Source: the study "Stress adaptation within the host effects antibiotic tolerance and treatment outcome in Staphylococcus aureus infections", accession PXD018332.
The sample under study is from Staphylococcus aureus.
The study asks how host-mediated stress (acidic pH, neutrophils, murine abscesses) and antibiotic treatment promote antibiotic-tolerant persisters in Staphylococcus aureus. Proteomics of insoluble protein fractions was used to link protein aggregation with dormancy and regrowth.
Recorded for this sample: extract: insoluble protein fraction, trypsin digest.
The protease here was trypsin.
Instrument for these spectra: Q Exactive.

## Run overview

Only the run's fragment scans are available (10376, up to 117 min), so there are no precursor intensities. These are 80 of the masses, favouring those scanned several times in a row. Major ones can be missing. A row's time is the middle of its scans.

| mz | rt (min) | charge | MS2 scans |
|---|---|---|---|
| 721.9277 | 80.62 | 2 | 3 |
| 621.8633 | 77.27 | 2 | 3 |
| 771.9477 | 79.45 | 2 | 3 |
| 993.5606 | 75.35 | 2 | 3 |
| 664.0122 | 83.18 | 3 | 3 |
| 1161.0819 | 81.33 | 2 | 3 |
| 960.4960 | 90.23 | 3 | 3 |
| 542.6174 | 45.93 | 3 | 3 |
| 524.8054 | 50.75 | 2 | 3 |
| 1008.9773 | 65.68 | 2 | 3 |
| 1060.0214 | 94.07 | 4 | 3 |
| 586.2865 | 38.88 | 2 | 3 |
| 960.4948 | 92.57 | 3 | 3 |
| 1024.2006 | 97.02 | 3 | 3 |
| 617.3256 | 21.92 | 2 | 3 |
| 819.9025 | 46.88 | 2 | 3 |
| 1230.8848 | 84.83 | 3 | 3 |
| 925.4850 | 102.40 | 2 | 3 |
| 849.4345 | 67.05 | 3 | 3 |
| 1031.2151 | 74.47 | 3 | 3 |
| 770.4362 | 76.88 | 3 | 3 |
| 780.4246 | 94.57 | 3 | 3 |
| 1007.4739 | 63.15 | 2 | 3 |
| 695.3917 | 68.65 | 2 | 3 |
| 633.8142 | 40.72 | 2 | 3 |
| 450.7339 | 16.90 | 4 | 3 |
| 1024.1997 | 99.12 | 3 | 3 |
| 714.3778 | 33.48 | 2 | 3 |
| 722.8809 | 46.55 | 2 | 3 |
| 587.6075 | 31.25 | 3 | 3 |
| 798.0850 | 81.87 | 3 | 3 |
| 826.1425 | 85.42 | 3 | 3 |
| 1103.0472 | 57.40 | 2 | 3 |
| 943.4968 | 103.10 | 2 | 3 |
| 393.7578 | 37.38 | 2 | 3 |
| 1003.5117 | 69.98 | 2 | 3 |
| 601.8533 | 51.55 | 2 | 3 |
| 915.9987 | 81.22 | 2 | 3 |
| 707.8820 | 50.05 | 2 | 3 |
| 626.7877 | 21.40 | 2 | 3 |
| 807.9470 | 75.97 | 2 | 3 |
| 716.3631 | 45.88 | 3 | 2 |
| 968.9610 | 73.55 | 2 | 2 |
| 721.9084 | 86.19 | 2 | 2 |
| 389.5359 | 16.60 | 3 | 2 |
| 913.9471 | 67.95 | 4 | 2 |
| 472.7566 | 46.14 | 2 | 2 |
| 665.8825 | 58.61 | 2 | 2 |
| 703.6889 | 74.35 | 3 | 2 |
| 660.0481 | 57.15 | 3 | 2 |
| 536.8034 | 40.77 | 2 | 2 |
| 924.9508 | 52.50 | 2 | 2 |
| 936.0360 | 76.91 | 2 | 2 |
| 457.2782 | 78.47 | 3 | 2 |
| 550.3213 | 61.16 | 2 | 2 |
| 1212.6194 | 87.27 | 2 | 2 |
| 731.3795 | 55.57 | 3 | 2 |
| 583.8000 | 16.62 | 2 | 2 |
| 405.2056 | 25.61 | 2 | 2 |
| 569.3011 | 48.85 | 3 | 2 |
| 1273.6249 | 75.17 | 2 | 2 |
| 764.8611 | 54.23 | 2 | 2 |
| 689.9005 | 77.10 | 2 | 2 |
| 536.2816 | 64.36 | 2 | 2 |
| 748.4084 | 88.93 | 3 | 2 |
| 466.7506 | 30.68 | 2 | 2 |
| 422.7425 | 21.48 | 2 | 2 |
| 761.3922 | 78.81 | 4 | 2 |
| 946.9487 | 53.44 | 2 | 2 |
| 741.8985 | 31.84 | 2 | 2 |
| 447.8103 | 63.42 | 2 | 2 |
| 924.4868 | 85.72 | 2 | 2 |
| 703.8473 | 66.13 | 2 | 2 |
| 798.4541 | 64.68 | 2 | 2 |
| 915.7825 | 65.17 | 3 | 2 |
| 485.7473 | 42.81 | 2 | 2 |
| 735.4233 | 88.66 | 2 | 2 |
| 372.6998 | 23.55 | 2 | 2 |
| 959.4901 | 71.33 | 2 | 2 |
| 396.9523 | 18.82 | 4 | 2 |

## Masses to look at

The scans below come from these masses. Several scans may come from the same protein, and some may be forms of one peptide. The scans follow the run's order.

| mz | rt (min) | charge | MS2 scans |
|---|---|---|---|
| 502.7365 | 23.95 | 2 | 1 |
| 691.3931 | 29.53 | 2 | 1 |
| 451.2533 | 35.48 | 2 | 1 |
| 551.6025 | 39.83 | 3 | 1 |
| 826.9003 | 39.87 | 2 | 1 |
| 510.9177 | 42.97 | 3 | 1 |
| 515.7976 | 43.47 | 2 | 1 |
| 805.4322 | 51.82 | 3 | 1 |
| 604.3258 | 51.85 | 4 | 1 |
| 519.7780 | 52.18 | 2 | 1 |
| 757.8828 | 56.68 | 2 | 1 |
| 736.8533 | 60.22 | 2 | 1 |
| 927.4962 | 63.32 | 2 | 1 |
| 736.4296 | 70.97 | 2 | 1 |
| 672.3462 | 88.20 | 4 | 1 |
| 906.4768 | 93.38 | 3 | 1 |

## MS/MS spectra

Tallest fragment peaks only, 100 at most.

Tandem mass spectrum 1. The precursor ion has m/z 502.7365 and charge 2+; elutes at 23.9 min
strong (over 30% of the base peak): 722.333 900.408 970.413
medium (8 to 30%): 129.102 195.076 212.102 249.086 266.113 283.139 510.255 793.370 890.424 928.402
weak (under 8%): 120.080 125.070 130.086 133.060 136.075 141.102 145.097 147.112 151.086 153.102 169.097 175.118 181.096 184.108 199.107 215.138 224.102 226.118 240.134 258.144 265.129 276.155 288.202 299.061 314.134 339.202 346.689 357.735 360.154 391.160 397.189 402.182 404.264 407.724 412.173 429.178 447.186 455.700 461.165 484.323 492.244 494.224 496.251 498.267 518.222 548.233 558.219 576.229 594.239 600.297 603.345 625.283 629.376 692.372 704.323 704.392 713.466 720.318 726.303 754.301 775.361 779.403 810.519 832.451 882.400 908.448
Best match: NPAPDFSEK, probability 0.99
Source protein: GTPase Obg (obg, Q99TK9)
Peak labels:
147.112 y1
276.155 y2
510.255 y4
625.283 y5
722.333 y6
793.370 y7
397.189 y7^2
890.424 y8
212.102 b2
283.139 b3
129.102 y1-H2O
130.086 y1-NH3
258.144 y2-H2O
492.244 y4-H2O
704.323 y6-H2O
775.361 y7-H2O
195.076 b2-NH3
265.129 b3-H2O
266.113 b3-NH3
184.108 a2
494.224 parent-NH3^2
141.102 internal PA-CO
169.097 internal PA
360.154 internal PDF
447.186 internal PDFS
576.229 internal PDFSE
120.080 imm(F)

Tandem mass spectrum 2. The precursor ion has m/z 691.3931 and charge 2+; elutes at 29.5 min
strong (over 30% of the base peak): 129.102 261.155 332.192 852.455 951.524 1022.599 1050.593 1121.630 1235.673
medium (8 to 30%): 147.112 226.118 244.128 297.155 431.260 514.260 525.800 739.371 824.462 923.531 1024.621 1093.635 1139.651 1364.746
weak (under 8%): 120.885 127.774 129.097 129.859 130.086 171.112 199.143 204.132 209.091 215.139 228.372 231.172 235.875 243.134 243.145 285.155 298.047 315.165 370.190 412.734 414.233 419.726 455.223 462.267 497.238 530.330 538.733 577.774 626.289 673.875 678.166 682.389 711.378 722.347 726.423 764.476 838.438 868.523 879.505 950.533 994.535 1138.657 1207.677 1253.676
Best match: LEDRPQIVVANK, probability 0.99
Source protein: GTPase Obg (obg, Q99TK9)
Peak labels:
147.112 y1
261.155 y2
332.192 y3
431.260 y4
530.330 y5
868.523 y8
1024.621 y9
1139.651 y10
243.134 b2
514.260 b4
739.371 b6
370.190 b6^2
852.455 b7
951.524 b8
1050.593 b9
525.800 b9^2
1121.630 b10
1235.673 b11
129.102 y1-H2O
130.086 y1-NH3
243.145 y2-H2O
244.128 y2-NH3
315.165 y3-NH3
414.233 y4-NH3
497.238 b4-NH3
722.347 b6-NH3
215.139 a2
711.378 a6
824.462 a7
923.531 a8
1022.599 a9
1093.635 a10
1207.677 a11
682.389 parent-H2O^2
171.112 internal VA
199.143 internal VV
226.118 internal PQ
285.155 internal VAN

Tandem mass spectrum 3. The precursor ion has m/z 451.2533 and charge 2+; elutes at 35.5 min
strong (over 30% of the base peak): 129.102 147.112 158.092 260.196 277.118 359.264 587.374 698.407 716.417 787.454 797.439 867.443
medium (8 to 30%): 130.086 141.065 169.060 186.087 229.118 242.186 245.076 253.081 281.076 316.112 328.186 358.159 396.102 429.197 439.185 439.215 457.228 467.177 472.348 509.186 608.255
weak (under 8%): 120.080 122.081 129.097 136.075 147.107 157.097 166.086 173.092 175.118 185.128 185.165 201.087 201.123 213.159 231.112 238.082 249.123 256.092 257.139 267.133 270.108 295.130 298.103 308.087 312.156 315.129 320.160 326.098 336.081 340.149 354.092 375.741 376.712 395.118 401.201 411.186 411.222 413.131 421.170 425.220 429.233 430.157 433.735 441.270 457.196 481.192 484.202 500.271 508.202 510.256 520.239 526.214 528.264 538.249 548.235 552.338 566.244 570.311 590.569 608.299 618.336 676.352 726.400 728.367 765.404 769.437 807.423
Best match: NAEDLVLK, probability 0.99
Source protein: GTPase Obg (obg, Q99TK9)
Peak labels:
147.112 y1
260.196 y2
359.264 y3
472.348 y4
587.374 y5
716.417 y6
787.454 y7
186.087 b2
315.129 b3
430.157 b4
129.102 y1-H2O
130.086 y1-NH3
242.186 y2-H2O
698.407 y6-H2O
769.437 y7-H2O
169.060 b2-NH3
298.103 b3-NH3
413.131 b4-NH3
526.214 b5-NH3
158.092 a2
173.092 internal AE-CO
185.165 internal LV-CO
201.087 internal AE
201.123 internal DL-CO
213.159 internal LV
229.118 internal DL
245.076 internal ED
316.112 internal AED
328.186 internal DLV
340.149 internal EDL-H2O
358.159 internal EDL
429.197 internal AEDL
441.270 internal DLVL
457.228 internal EDLV

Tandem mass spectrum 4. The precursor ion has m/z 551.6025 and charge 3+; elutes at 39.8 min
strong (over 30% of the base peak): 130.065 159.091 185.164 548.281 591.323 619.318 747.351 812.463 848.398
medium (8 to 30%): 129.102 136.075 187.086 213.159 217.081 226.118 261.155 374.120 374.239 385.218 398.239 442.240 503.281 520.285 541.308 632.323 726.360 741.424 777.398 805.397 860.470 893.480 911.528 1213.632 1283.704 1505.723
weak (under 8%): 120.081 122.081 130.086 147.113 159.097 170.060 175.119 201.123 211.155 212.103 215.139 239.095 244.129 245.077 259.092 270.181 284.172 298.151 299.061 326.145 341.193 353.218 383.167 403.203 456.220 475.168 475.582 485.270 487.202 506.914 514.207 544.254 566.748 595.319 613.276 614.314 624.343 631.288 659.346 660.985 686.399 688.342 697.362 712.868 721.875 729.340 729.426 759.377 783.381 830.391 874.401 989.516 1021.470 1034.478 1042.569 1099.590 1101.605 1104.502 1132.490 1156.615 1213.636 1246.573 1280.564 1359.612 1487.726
Best match: RVEYAWTDEELNK, probability 0.99
Source protein: DNA topoisomerase 4 subunit B (parE, P0C1S7)
Peak labels:
147.113 y1
261.155 y2
374.239 y3
503.281 y4
632.323 y5
747.351 y6
848.398 y7
1034.478 y8
385.218 b3
548.281 b4
619.318 b5
805.397 b6
403.203 b6^2
1021.470 b8
129.102 y1-H2O
130.086 y1-NH3
244.129 y2-NH3
485.270 y4-H2O
614.314 y5-H2O
729.340 y6-H2O
830.391 y7-H2O
544.254 y9-H2O^2
120.081 b2-NH3^2
520.285 a4
591.323 a5
777.398 a6
217.081 internal TD
245.077 internal DE
259.092 internal EE
374.120 internal DEE
475.168 internal TDEE
487.202 internal DEEL
136.075 imm(Y)
159.091 imm(W)
Further peaks fit a co-eluting peptide: IVGTAGGGMVAVTVTGHK, 3+, precursor 552.30. Ions: b2 213.159, b3 270.181, y2 284.172, y3 341.193, y4 442.240, y5 541.308, y7 741.424, y8 812.463, y9 911.528, y10 1042.569, y11 1099.590, y12 1156.615, y13 1213.632

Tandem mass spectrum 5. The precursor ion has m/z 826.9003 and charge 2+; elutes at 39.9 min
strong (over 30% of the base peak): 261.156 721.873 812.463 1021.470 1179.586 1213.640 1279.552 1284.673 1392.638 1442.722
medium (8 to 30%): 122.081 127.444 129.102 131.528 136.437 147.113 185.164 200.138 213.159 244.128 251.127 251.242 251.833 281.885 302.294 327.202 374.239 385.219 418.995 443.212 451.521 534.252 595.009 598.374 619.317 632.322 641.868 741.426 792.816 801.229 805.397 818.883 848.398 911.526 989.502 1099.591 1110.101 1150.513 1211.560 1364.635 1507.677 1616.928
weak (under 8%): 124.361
Same neutral mass as scan 4, at another charge and at about the same time. Recurring here: that scan's b5, b6, b8, y1, y2, y3, y5 and y7.
Best match: RVEYAWTDEELNK, probability 0.99
Source protein: DNA topoisomerase 4 subunit B (parE, P0C1S7)
Peak labels:
147.113 y1
261.156 y2
374.239 y3
632.322 y5
848.398 y7
385.219 b3
619.317 b5
805.397 b6
1021.470 b8
1150.513 b9
1279.552 b10
1392.638 b11
129.102 y1-H2O
244.128 y2-NH3
1364.635 a11

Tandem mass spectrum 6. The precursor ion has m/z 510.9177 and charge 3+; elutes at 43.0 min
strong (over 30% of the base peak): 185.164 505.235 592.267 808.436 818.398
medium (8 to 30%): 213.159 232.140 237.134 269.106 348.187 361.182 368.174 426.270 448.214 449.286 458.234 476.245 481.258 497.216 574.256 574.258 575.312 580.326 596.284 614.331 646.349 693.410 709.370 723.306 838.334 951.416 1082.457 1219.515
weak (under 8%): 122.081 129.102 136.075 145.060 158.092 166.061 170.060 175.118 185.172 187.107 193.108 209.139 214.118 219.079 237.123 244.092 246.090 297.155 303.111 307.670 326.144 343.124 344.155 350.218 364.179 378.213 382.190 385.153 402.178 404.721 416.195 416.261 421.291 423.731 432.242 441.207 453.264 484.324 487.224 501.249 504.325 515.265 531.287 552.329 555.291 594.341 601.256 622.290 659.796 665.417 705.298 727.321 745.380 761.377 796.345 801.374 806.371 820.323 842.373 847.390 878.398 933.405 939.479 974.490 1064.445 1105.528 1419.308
Best match: VIVHMIDMSGSEGR, probability 0.99
Source protein: GTPase Obg (obg, Q99TK9)
Peak labels:
175.118 y1
232.140 y2
361.182 y3
448.214 y4
505.235 y5
592.267 y6
723.306 y7
838.334 y8
951.416 y9
1082.457 y10
1219.515 y11
659.796 y12^2
213.159 b2
449.286 b4
580.326 b5
693.410 b6
808.436 b7
404.721 b7^2
939.479 b8
158.092 y1-NH3
344.155 y3-NH3
487.224 y5-H2O
574.258 y6-H2O
705.298 y7-H2O
820.323 y8-H2O
933.405 y9-H2O
1064.445 y10-H2O
601.256 y11-H2O^2
185.164 a2
421.291 a4
552.329 a5
665.417 a6
145.060 internal SG
209.139 internal VH-CO
219.079 internal MS
237.134 internal VH
269.106 internal HM
350.218 internal IVH
368.174 internal VHM
382.190 internal HMI
481.258 internal IVHM
497.216 internal HMID
Further peaks fit a co-eluting peptide: IVVNMGVGDAVQNSK, 3+, precursor 510.94. Ions: y3 348.187, b4 426.270, y4 476.245, y5 575.312, b6 614.331, y6 646.349, y7 761.377, y8 818.398, y10 974.490, y11 1105.528

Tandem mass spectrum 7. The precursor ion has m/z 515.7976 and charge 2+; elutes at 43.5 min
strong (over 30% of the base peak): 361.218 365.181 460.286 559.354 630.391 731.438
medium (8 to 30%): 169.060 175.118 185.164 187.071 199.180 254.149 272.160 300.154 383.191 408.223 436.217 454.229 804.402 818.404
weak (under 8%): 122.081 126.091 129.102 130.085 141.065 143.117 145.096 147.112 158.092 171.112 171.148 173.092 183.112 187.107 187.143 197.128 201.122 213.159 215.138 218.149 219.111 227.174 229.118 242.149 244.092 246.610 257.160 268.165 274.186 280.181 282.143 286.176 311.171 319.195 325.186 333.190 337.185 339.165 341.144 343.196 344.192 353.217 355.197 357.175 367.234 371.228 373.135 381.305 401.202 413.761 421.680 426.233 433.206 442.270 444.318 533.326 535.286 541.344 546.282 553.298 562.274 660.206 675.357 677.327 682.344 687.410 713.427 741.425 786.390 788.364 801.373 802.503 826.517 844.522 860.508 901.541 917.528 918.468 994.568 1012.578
Best match: EGLTAVVSVR, probability 0.99
Source protein: DNA topoisomerase 4 subunit B (parE, P0C1S7)
Peak labels:
175.118 y1
274.186 y2
361.218 y3
460.286 y4
559.354 y5
280.181 y5^2
630.391 y6
731.438 y7
844.522 y8
901.541 y9
187.071 b2
300.154 b3
401.202 b4
158.092 y1-NH3
257.160 y2-NH3
344.192 y3-NH3
541.344 y5-H2O
713.427 y7-H2O
826.517 y8-H2O
413.761 y8-H2O^2
169.060 b2-H2O
282.143 b3-H2O
383.191 b4-H2O
454.229 b5-H2O
553.298 b6-H2O
272.160 a3
143.117 internal GL-CO
145.096 internal TA-CO
171.112 internal GL
173.092 internal TA
187.107 internal VS
187.143 internal LT-CO
197.128 internal LT-H2O
215.138 internal LT
268.165 internal LTA-H2O
286.176 internal LTA
343.196 internal GLTA
371.228 internal TAVV

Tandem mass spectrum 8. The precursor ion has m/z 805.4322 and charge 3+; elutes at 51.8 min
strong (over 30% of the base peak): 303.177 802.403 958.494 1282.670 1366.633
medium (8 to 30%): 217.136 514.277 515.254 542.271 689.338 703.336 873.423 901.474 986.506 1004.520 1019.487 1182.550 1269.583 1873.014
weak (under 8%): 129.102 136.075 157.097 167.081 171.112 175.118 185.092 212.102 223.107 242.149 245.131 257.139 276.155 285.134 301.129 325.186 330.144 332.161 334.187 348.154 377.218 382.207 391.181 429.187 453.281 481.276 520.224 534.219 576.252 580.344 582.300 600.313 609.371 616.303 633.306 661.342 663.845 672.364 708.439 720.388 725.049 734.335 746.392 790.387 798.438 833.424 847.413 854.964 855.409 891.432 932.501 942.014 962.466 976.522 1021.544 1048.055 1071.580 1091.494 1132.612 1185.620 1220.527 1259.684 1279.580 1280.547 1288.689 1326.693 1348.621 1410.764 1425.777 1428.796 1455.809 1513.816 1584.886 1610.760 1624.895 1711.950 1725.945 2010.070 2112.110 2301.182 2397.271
Best match: IGAYHFTTIKPNLGVVSTPDQR, probability 0.99
Source protein: GTPase Obg (obg, Q99TK9)
Peak labels:
175.118 y1
303.177 y2
515.254 y4
616.303 y5
703.336 y6
802.403 y7
901.474 y8
958.494 y9
1071.580 y10
1185.620 y11
1282.670 y12
1410.764 y13
1624.895 y15
1725.945 y16
1873.014 y17
2010.070 y18
725.049 y19^3
2301.182 y21
171.112 b2
242.149 b3
542.271 b5
689.338 b6
790.387 b7
891.432 b8
1004.520 b9
1132.612 b10
672.364 b12^2
1513.816 b14
1711.950 b16
2112.110 b20
854.964 y16-NH3^2
873.423 b8-H2O
986.506 b9-H2O
663.845 b12-NH3^2
720.388 b13-NH3^2
798.438 b15-NH3^2
514.277 a5
661.342 a6
976.522 a9
129.102 internal GV-CO
157.097 internal GV
212.102 internal PN
257.139 internal HF-CO
285.134 internal HF
301.129 internal YH
325.186 internal PNL
382.207 internal PNLG
429.187 internal GAYH
453.281 internal IKPN
481.276 internal PNLGV
580.344 internal PNLGVV
136.075 imm(Y)
Further peaks fit a co-eluting peptide: MIPSYGESLIEDEK, 2+, precursor 805.88. Ions: b2 245.131, y2 276.155, y3 391.181, y4 520.224, y5 633.306, y6 746.392, y7 833.424, y8 962.466, y9 1019.487, y10 1182.550, y11 1269.583, y12 1366.633

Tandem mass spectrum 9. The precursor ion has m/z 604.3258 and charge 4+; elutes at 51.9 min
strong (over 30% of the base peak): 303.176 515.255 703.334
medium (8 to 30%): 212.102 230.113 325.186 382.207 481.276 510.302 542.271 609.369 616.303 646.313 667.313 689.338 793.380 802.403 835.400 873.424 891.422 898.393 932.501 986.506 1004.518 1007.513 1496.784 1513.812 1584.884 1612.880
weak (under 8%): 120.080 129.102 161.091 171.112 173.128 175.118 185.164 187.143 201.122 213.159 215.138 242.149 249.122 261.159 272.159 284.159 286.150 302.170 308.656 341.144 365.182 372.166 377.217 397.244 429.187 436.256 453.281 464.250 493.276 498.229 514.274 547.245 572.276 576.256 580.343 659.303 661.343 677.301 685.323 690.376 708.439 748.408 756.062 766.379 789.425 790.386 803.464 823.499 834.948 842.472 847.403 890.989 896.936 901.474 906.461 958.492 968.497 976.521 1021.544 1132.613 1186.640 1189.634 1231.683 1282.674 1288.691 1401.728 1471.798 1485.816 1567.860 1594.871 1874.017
The same neutral mass as scan 8, in a different charge state and at about the same time. Shared peaks include that scan's y2, y4, y5, y6, y7, y8, y9 and y12.
Best match: IGAYHFTTIKPNLGVVSTPDQR, probability 0.99
Source protein: GTPase Obg (obg, Q99TK9)
Peak labels:
175.118 y1
303.176 y2
515.255 y4
616.303 y5
308.656 y5^2
703.334 y6
802.403 y7
901.474 y8
958.492 y9
1282.674 y12
171.112 b2
242.149 b3
542.271 b5
689.338 b6
790.386 b7
1004.518 b9
1132.613 b10
1513.812 b14
1612.880 b15
286.150 y2-NH3
498.229 y4-NH3
685.323 y6-H2O
873.424 b8-H2O
986.506 b9-H2O
1496.784 b14-NH3
748.408 b14-H2O^2
1594.871 b15-H2O
890.989 b17-H2O^2
514.274 a5
661.343 a6
976.521 a9
1485.816 a14
1584.884 a15
187.143 internal TI-CO
212.102 internal PN
215.138 internal TI
249.122 internal FT
325.186 internal PNL
341.144 internal PDQ
372.166 internal AYH
382.207 internal PNLG
429.187 internal GAYH
453.281 internal IKPN
481.276 internal PNLGV
580.343 internal PNLGVV
120.080 imm(F)

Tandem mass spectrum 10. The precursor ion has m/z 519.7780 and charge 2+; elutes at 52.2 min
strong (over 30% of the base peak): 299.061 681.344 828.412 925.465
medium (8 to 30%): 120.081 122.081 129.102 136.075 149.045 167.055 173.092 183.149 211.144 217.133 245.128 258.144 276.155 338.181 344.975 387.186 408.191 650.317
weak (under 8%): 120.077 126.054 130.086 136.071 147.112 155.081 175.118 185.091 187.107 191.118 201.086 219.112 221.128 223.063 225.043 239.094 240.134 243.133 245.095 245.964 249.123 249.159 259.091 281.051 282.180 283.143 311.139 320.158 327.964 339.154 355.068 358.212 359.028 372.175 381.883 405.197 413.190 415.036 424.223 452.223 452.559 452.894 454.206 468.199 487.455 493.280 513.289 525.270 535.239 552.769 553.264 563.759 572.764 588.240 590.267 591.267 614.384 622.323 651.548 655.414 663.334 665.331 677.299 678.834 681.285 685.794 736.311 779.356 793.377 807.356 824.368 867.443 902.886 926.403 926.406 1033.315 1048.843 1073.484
Best match: LPFYLEEK, probability 0.99
Source protein: DNA topoisomerase 4 subunit B (parE, P0C1S7)
Peak labels:
147.112 y1
276.155 y2
405.197 y3
681.344 y5
828.412 y6
925.465 y7
211.144 b2
358.212 b3
129.102 y1-H2O
130.086 y1-NH3
258.144 y2-H2O
387.186 y3-H2O
663.334 y5-H2O
183.149 a2
217.133 internal PF-CO
243.133 internal LE
245.128 internal PF
259.091 internal EE
283.143 internal FY-CO
311.139 internal FY
372.175 internal LEE
408.191 internal PFY
424.223 internal FYL
535.239 internal YLEE
553.264 internal FYLE
650.317 internal PFYLE
779.356 internal PFYLEE
120.081 imm(F)
136.075 imm(Y)

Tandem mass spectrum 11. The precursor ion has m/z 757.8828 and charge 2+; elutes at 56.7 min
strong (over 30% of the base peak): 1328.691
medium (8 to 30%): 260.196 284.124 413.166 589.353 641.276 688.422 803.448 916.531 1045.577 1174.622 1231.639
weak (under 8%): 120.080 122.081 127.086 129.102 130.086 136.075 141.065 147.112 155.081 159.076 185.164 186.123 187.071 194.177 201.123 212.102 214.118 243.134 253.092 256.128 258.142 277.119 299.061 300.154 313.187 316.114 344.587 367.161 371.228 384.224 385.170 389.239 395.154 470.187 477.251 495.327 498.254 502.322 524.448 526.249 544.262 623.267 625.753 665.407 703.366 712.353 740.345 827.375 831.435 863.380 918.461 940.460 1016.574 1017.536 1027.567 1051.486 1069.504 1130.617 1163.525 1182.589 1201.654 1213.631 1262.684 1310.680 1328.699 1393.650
Best match: GEPGEELDVSLELK, probability 0.99
Source protein: GTPase Obg (obg, Q99TK9)
Peak labels:
147.112 y1
260.196 y2
389.239 y3
502.322 y4
589.353 y5
688.422 y6
803.448 y7
916.531 y8
1045.577 y9
1174.622 y10
1231.639 y11
1328.691 y12
187.071 b2
284.124 b3
470.187 b5
129.102 y1-H2O
130.086 y1-NH3
371.228 y3-H2O
1027.567 y9-H2O
1213.631 y11-H2O
1310.680 y12-H2O
159.076 a2
256.128 a3
127.086 internal PG-CO
155.081 internal PG
201.123 internal SL
243.134 internal EL
316.114 internal GEE
413.166 internal EPGE
526.249 internal PGEEL
641.276 internal PGEELD

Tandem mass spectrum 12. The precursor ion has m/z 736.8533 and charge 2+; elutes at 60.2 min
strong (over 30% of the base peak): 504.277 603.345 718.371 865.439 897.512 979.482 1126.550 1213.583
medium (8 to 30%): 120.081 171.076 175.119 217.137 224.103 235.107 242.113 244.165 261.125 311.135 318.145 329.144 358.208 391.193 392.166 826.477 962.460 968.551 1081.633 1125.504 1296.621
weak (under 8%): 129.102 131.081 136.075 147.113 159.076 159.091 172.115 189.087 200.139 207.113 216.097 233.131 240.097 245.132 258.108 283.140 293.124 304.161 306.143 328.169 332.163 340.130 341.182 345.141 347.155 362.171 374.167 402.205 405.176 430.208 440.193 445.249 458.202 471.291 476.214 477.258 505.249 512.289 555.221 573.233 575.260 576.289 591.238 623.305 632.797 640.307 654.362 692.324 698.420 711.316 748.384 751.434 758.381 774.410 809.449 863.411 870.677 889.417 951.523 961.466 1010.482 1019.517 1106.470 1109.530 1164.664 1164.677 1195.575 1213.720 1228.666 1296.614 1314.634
Best match: ASTSFNFDVLSER, probability 0.99
Source protein: DNA topoisomerase 4 subunit B (parE, P0C1S7)
Peak labels:
175.119 y1
304.161 y2
391.193 y3
504.277 y4
603.345 y5
718.371 y6
865.439 y7
979.482 y8
1126.550 y9
1213.583 y10
1314.634 y11
159.076 b2
347.155 b4
374.167 y3-NH3
961.466 y8-H2O
962.460 y8-NH3
1109.530 y9-NH3
1195.575 y10-H2O
1296.621 y11-H2O
692.324 y12-H2O^2
242.113 b3-H2O
329.144 b4-H2O
476.214 b5-H2O
591.238 b6-NH3
131.081 a2
171.076 internal ST-H2O
189.087 internal ST
207.113 internal SF-CO
235.107 internal SF
362.171 internal FDV
120.081 imm(F)

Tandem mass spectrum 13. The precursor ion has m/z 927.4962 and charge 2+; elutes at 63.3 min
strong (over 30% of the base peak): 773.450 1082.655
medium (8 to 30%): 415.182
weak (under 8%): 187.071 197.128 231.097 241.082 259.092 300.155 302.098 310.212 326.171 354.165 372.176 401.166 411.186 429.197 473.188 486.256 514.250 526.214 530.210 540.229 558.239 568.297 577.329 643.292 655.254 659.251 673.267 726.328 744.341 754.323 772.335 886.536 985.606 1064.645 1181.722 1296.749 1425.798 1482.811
Best match: EEIGEDVPVIPVSTITR, probability 0.99
Source protein: GTPase Obg (obg, Q99TK9)
Peak labels:
577.329 y5
773.450 y7
886.536 y8
985.606 y9
1082.655 y10
1181.722 y11
1296.749 y12
1425.798 y13
1482.811 y14
259.092 b2
372.176 b3
429.197 b4
558.239 b5
673.267 b6
772.335 b7
1064.645 y10-H2O
241.082 b2-H2O
354.165 b3-H2O
411.186 b4-H2O
540.229 b5-H2O
655.254 b6-H2O
754.323 b7-H2O
231.097 a2
744.341 a7
187.071 internal GE
197.128 internal VP
300.155 internal EIG
302.098 internal GED
310.212 internal PVI
401.166 internal GEDV
415.182 internal IGED

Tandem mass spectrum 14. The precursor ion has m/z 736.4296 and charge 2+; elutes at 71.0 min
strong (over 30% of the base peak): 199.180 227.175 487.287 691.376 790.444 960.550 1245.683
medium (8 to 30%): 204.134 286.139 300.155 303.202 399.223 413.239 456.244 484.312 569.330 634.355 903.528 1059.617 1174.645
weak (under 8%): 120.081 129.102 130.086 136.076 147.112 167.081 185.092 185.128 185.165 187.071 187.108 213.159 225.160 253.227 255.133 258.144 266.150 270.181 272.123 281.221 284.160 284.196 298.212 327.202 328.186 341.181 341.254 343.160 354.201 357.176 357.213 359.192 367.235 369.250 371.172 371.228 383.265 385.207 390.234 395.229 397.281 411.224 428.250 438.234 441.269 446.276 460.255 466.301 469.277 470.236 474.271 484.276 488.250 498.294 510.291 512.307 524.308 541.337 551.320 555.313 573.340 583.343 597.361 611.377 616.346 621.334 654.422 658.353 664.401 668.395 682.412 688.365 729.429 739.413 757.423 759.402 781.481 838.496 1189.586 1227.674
Best match: LLADVGLVGFPSVGK, probability 0.99
Source protein: GTPase Obg (obg, Q99TK9)
Peak labels:
147.112 y1
204.134 y2
303.202 y3
390.234 y4
487.287 y5
634.355 y6
691.376 y7
790.444 y8
903.528 y9
960.550 y10
1059.617 y11
1174.645 y12
1245.683 y13
227.175 b2
298.212 b3
413.239 b4
512.307 b5
569.330 b6
682.412 b7
781.481 b8
838.496 b9
129.102 y1-H2O
130.086 y1-NH3
187.108 y2-NH3
469.277 y5-H2O
616.346 y6-H2O
1227.674 y13-H2O
395.229 b4-H2O
551.320 b6-H2O
664.401 b7-H2O
199.180 a2
484.312 a5
541.337 a6
654.422 a7
167.081 internal PS-H2O
185.092 internal PS
185.128 internal LA
185.165 internal LV-CO
187.071 internal AD
213.159 internal LV
266.150 internal PSV-H2O
270.181 internal VGL
272.123 internal DVG
284.160 internal PSV
286.139 internal ADV
300.155 internal LAD
327.202 internal GLVG
341.181 internal PSVG
343.160 internal ADVG
369.250 internal VGLV
385.207 internal DVGL
399.223 internal LADV
120.081 imm(F)

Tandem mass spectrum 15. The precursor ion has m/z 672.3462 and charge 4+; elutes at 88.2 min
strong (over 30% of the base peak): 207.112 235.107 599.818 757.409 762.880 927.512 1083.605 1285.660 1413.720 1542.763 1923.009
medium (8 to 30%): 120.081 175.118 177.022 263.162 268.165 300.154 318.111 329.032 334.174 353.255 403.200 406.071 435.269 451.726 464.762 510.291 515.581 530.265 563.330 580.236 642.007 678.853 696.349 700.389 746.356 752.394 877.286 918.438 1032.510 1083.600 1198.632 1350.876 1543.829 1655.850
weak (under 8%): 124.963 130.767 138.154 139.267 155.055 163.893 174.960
Best match: SFVMADLPGLIEGASDGVGLGHQFLR, probability 0.99
Source protein: GTPase Obg (obg, Q99TK9)
Peak labels:
175.118 y1
435.269 y3
563.330 y4
700.389 y5
757.409 y6
927.512 y8
1083.605 y10
1198.632 y11
599.818 y11^2
1285.660 y12
678.853 y13^2
1413.720 y14
1542.763 y15
1655.850 y16
1923.009 y19
235.107 b2
334.174 b3
918.438 b9
762.880 y15-H2O^2
746.356 b7-H2O
207.112 a2
268.165 internal LPG
300.154 internal ADL
318.111 internal MAD
510.291 internal PGLIE
120.081 imm(F)

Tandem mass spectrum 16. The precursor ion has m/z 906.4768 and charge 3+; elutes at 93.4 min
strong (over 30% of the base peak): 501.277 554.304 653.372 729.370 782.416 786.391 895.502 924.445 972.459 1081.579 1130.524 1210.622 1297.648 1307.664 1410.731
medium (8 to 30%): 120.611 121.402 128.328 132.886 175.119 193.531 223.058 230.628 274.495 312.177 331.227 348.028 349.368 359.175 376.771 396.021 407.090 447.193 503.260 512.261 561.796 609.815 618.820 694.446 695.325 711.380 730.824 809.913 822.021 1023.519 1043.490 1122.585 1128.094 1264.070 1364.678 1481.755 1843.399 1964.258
Best match: TSGGLHGVGASVVNALSEWLEVEIHR, probability 0.90
Source protein: DNA topoisomerase 4 subunit B (parE, P0C1S7)
Peak labels:
175.119 y1
312.177 y2
554.304 y4
653.372 y5
782.416 y6
895.502 y7
1081.579 y8
1210.622 y9
1297.648 y10
1410.731 y11
1481.755 y12
924.445 b11
1023.519 b12
512.261 b12^2
1122.585 b13
561.796 b13^2
618.820 b14^2
1307.664 b15
503.260 b12-H2O^2
609.815 b14-H2O^2
809.913 b18-H2O^2

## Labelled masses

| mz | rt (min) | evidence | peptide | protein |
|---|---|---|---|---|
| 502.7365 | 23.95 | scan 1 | NPAPDFSEK | obg |
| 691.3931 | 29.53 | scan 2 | LEDRPQIVVANK | obg |
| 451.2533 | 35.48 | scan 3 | NAEDLVLK | obg |
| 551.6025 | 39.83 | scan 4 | RVEYAWTDEELNK | parE |
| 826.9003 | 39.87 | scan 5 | RVEYAWTDEELNK | parE |
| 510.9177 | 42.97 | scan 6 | VIVHMIDMSGSEGR | obg |
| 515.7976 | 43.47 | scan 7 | EGLTAVVSVR | parE |
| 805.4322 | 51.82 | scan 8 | IGAYHFTTIKPNLGVVSTPDQR | obg |
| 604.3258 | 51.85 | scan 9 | IGAYHFTTIKPNLGVVSTPDQR | obg |
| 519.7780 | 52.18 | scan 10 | LPFYLEEK | parE |
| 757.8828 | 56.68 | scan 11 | GEPGEELDVSLELK | obg |
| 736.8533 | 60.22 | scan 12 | ASTSFNFDVLSER | parE |
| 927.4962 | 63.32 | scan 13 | EEIGEDVPVIPVSTITR | obg |
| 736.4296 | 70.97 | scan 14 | LLADVGLVGFPSVGK | obg |
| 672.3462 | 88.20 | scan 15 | SFVMADLPGLIEGASDGVGLGHQFLR | obg |
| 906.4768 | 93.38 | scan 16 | TSGGLHGVGASVVNALSEWLEVEIHR | parE |

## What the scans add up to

- Scans 1, 2, 3, 6, 8, 9, 11, 13, 14 and 15: 9 peptides of GTPase Obg (obg, Q99TK9). These scans cover residues 81-88, 134-171, 185-232, 239-252, 272-283 and 298-314 of its 430 residues.
- Scans 4, 5, 7, 10, 12 and 16: 5 peptides of DNA topoisomerase 4 subunit B (parE, P0C1S7). These scans cover residues 111-136, 179-191, 319-328, 361-368 and 551-563 of its 663 residues.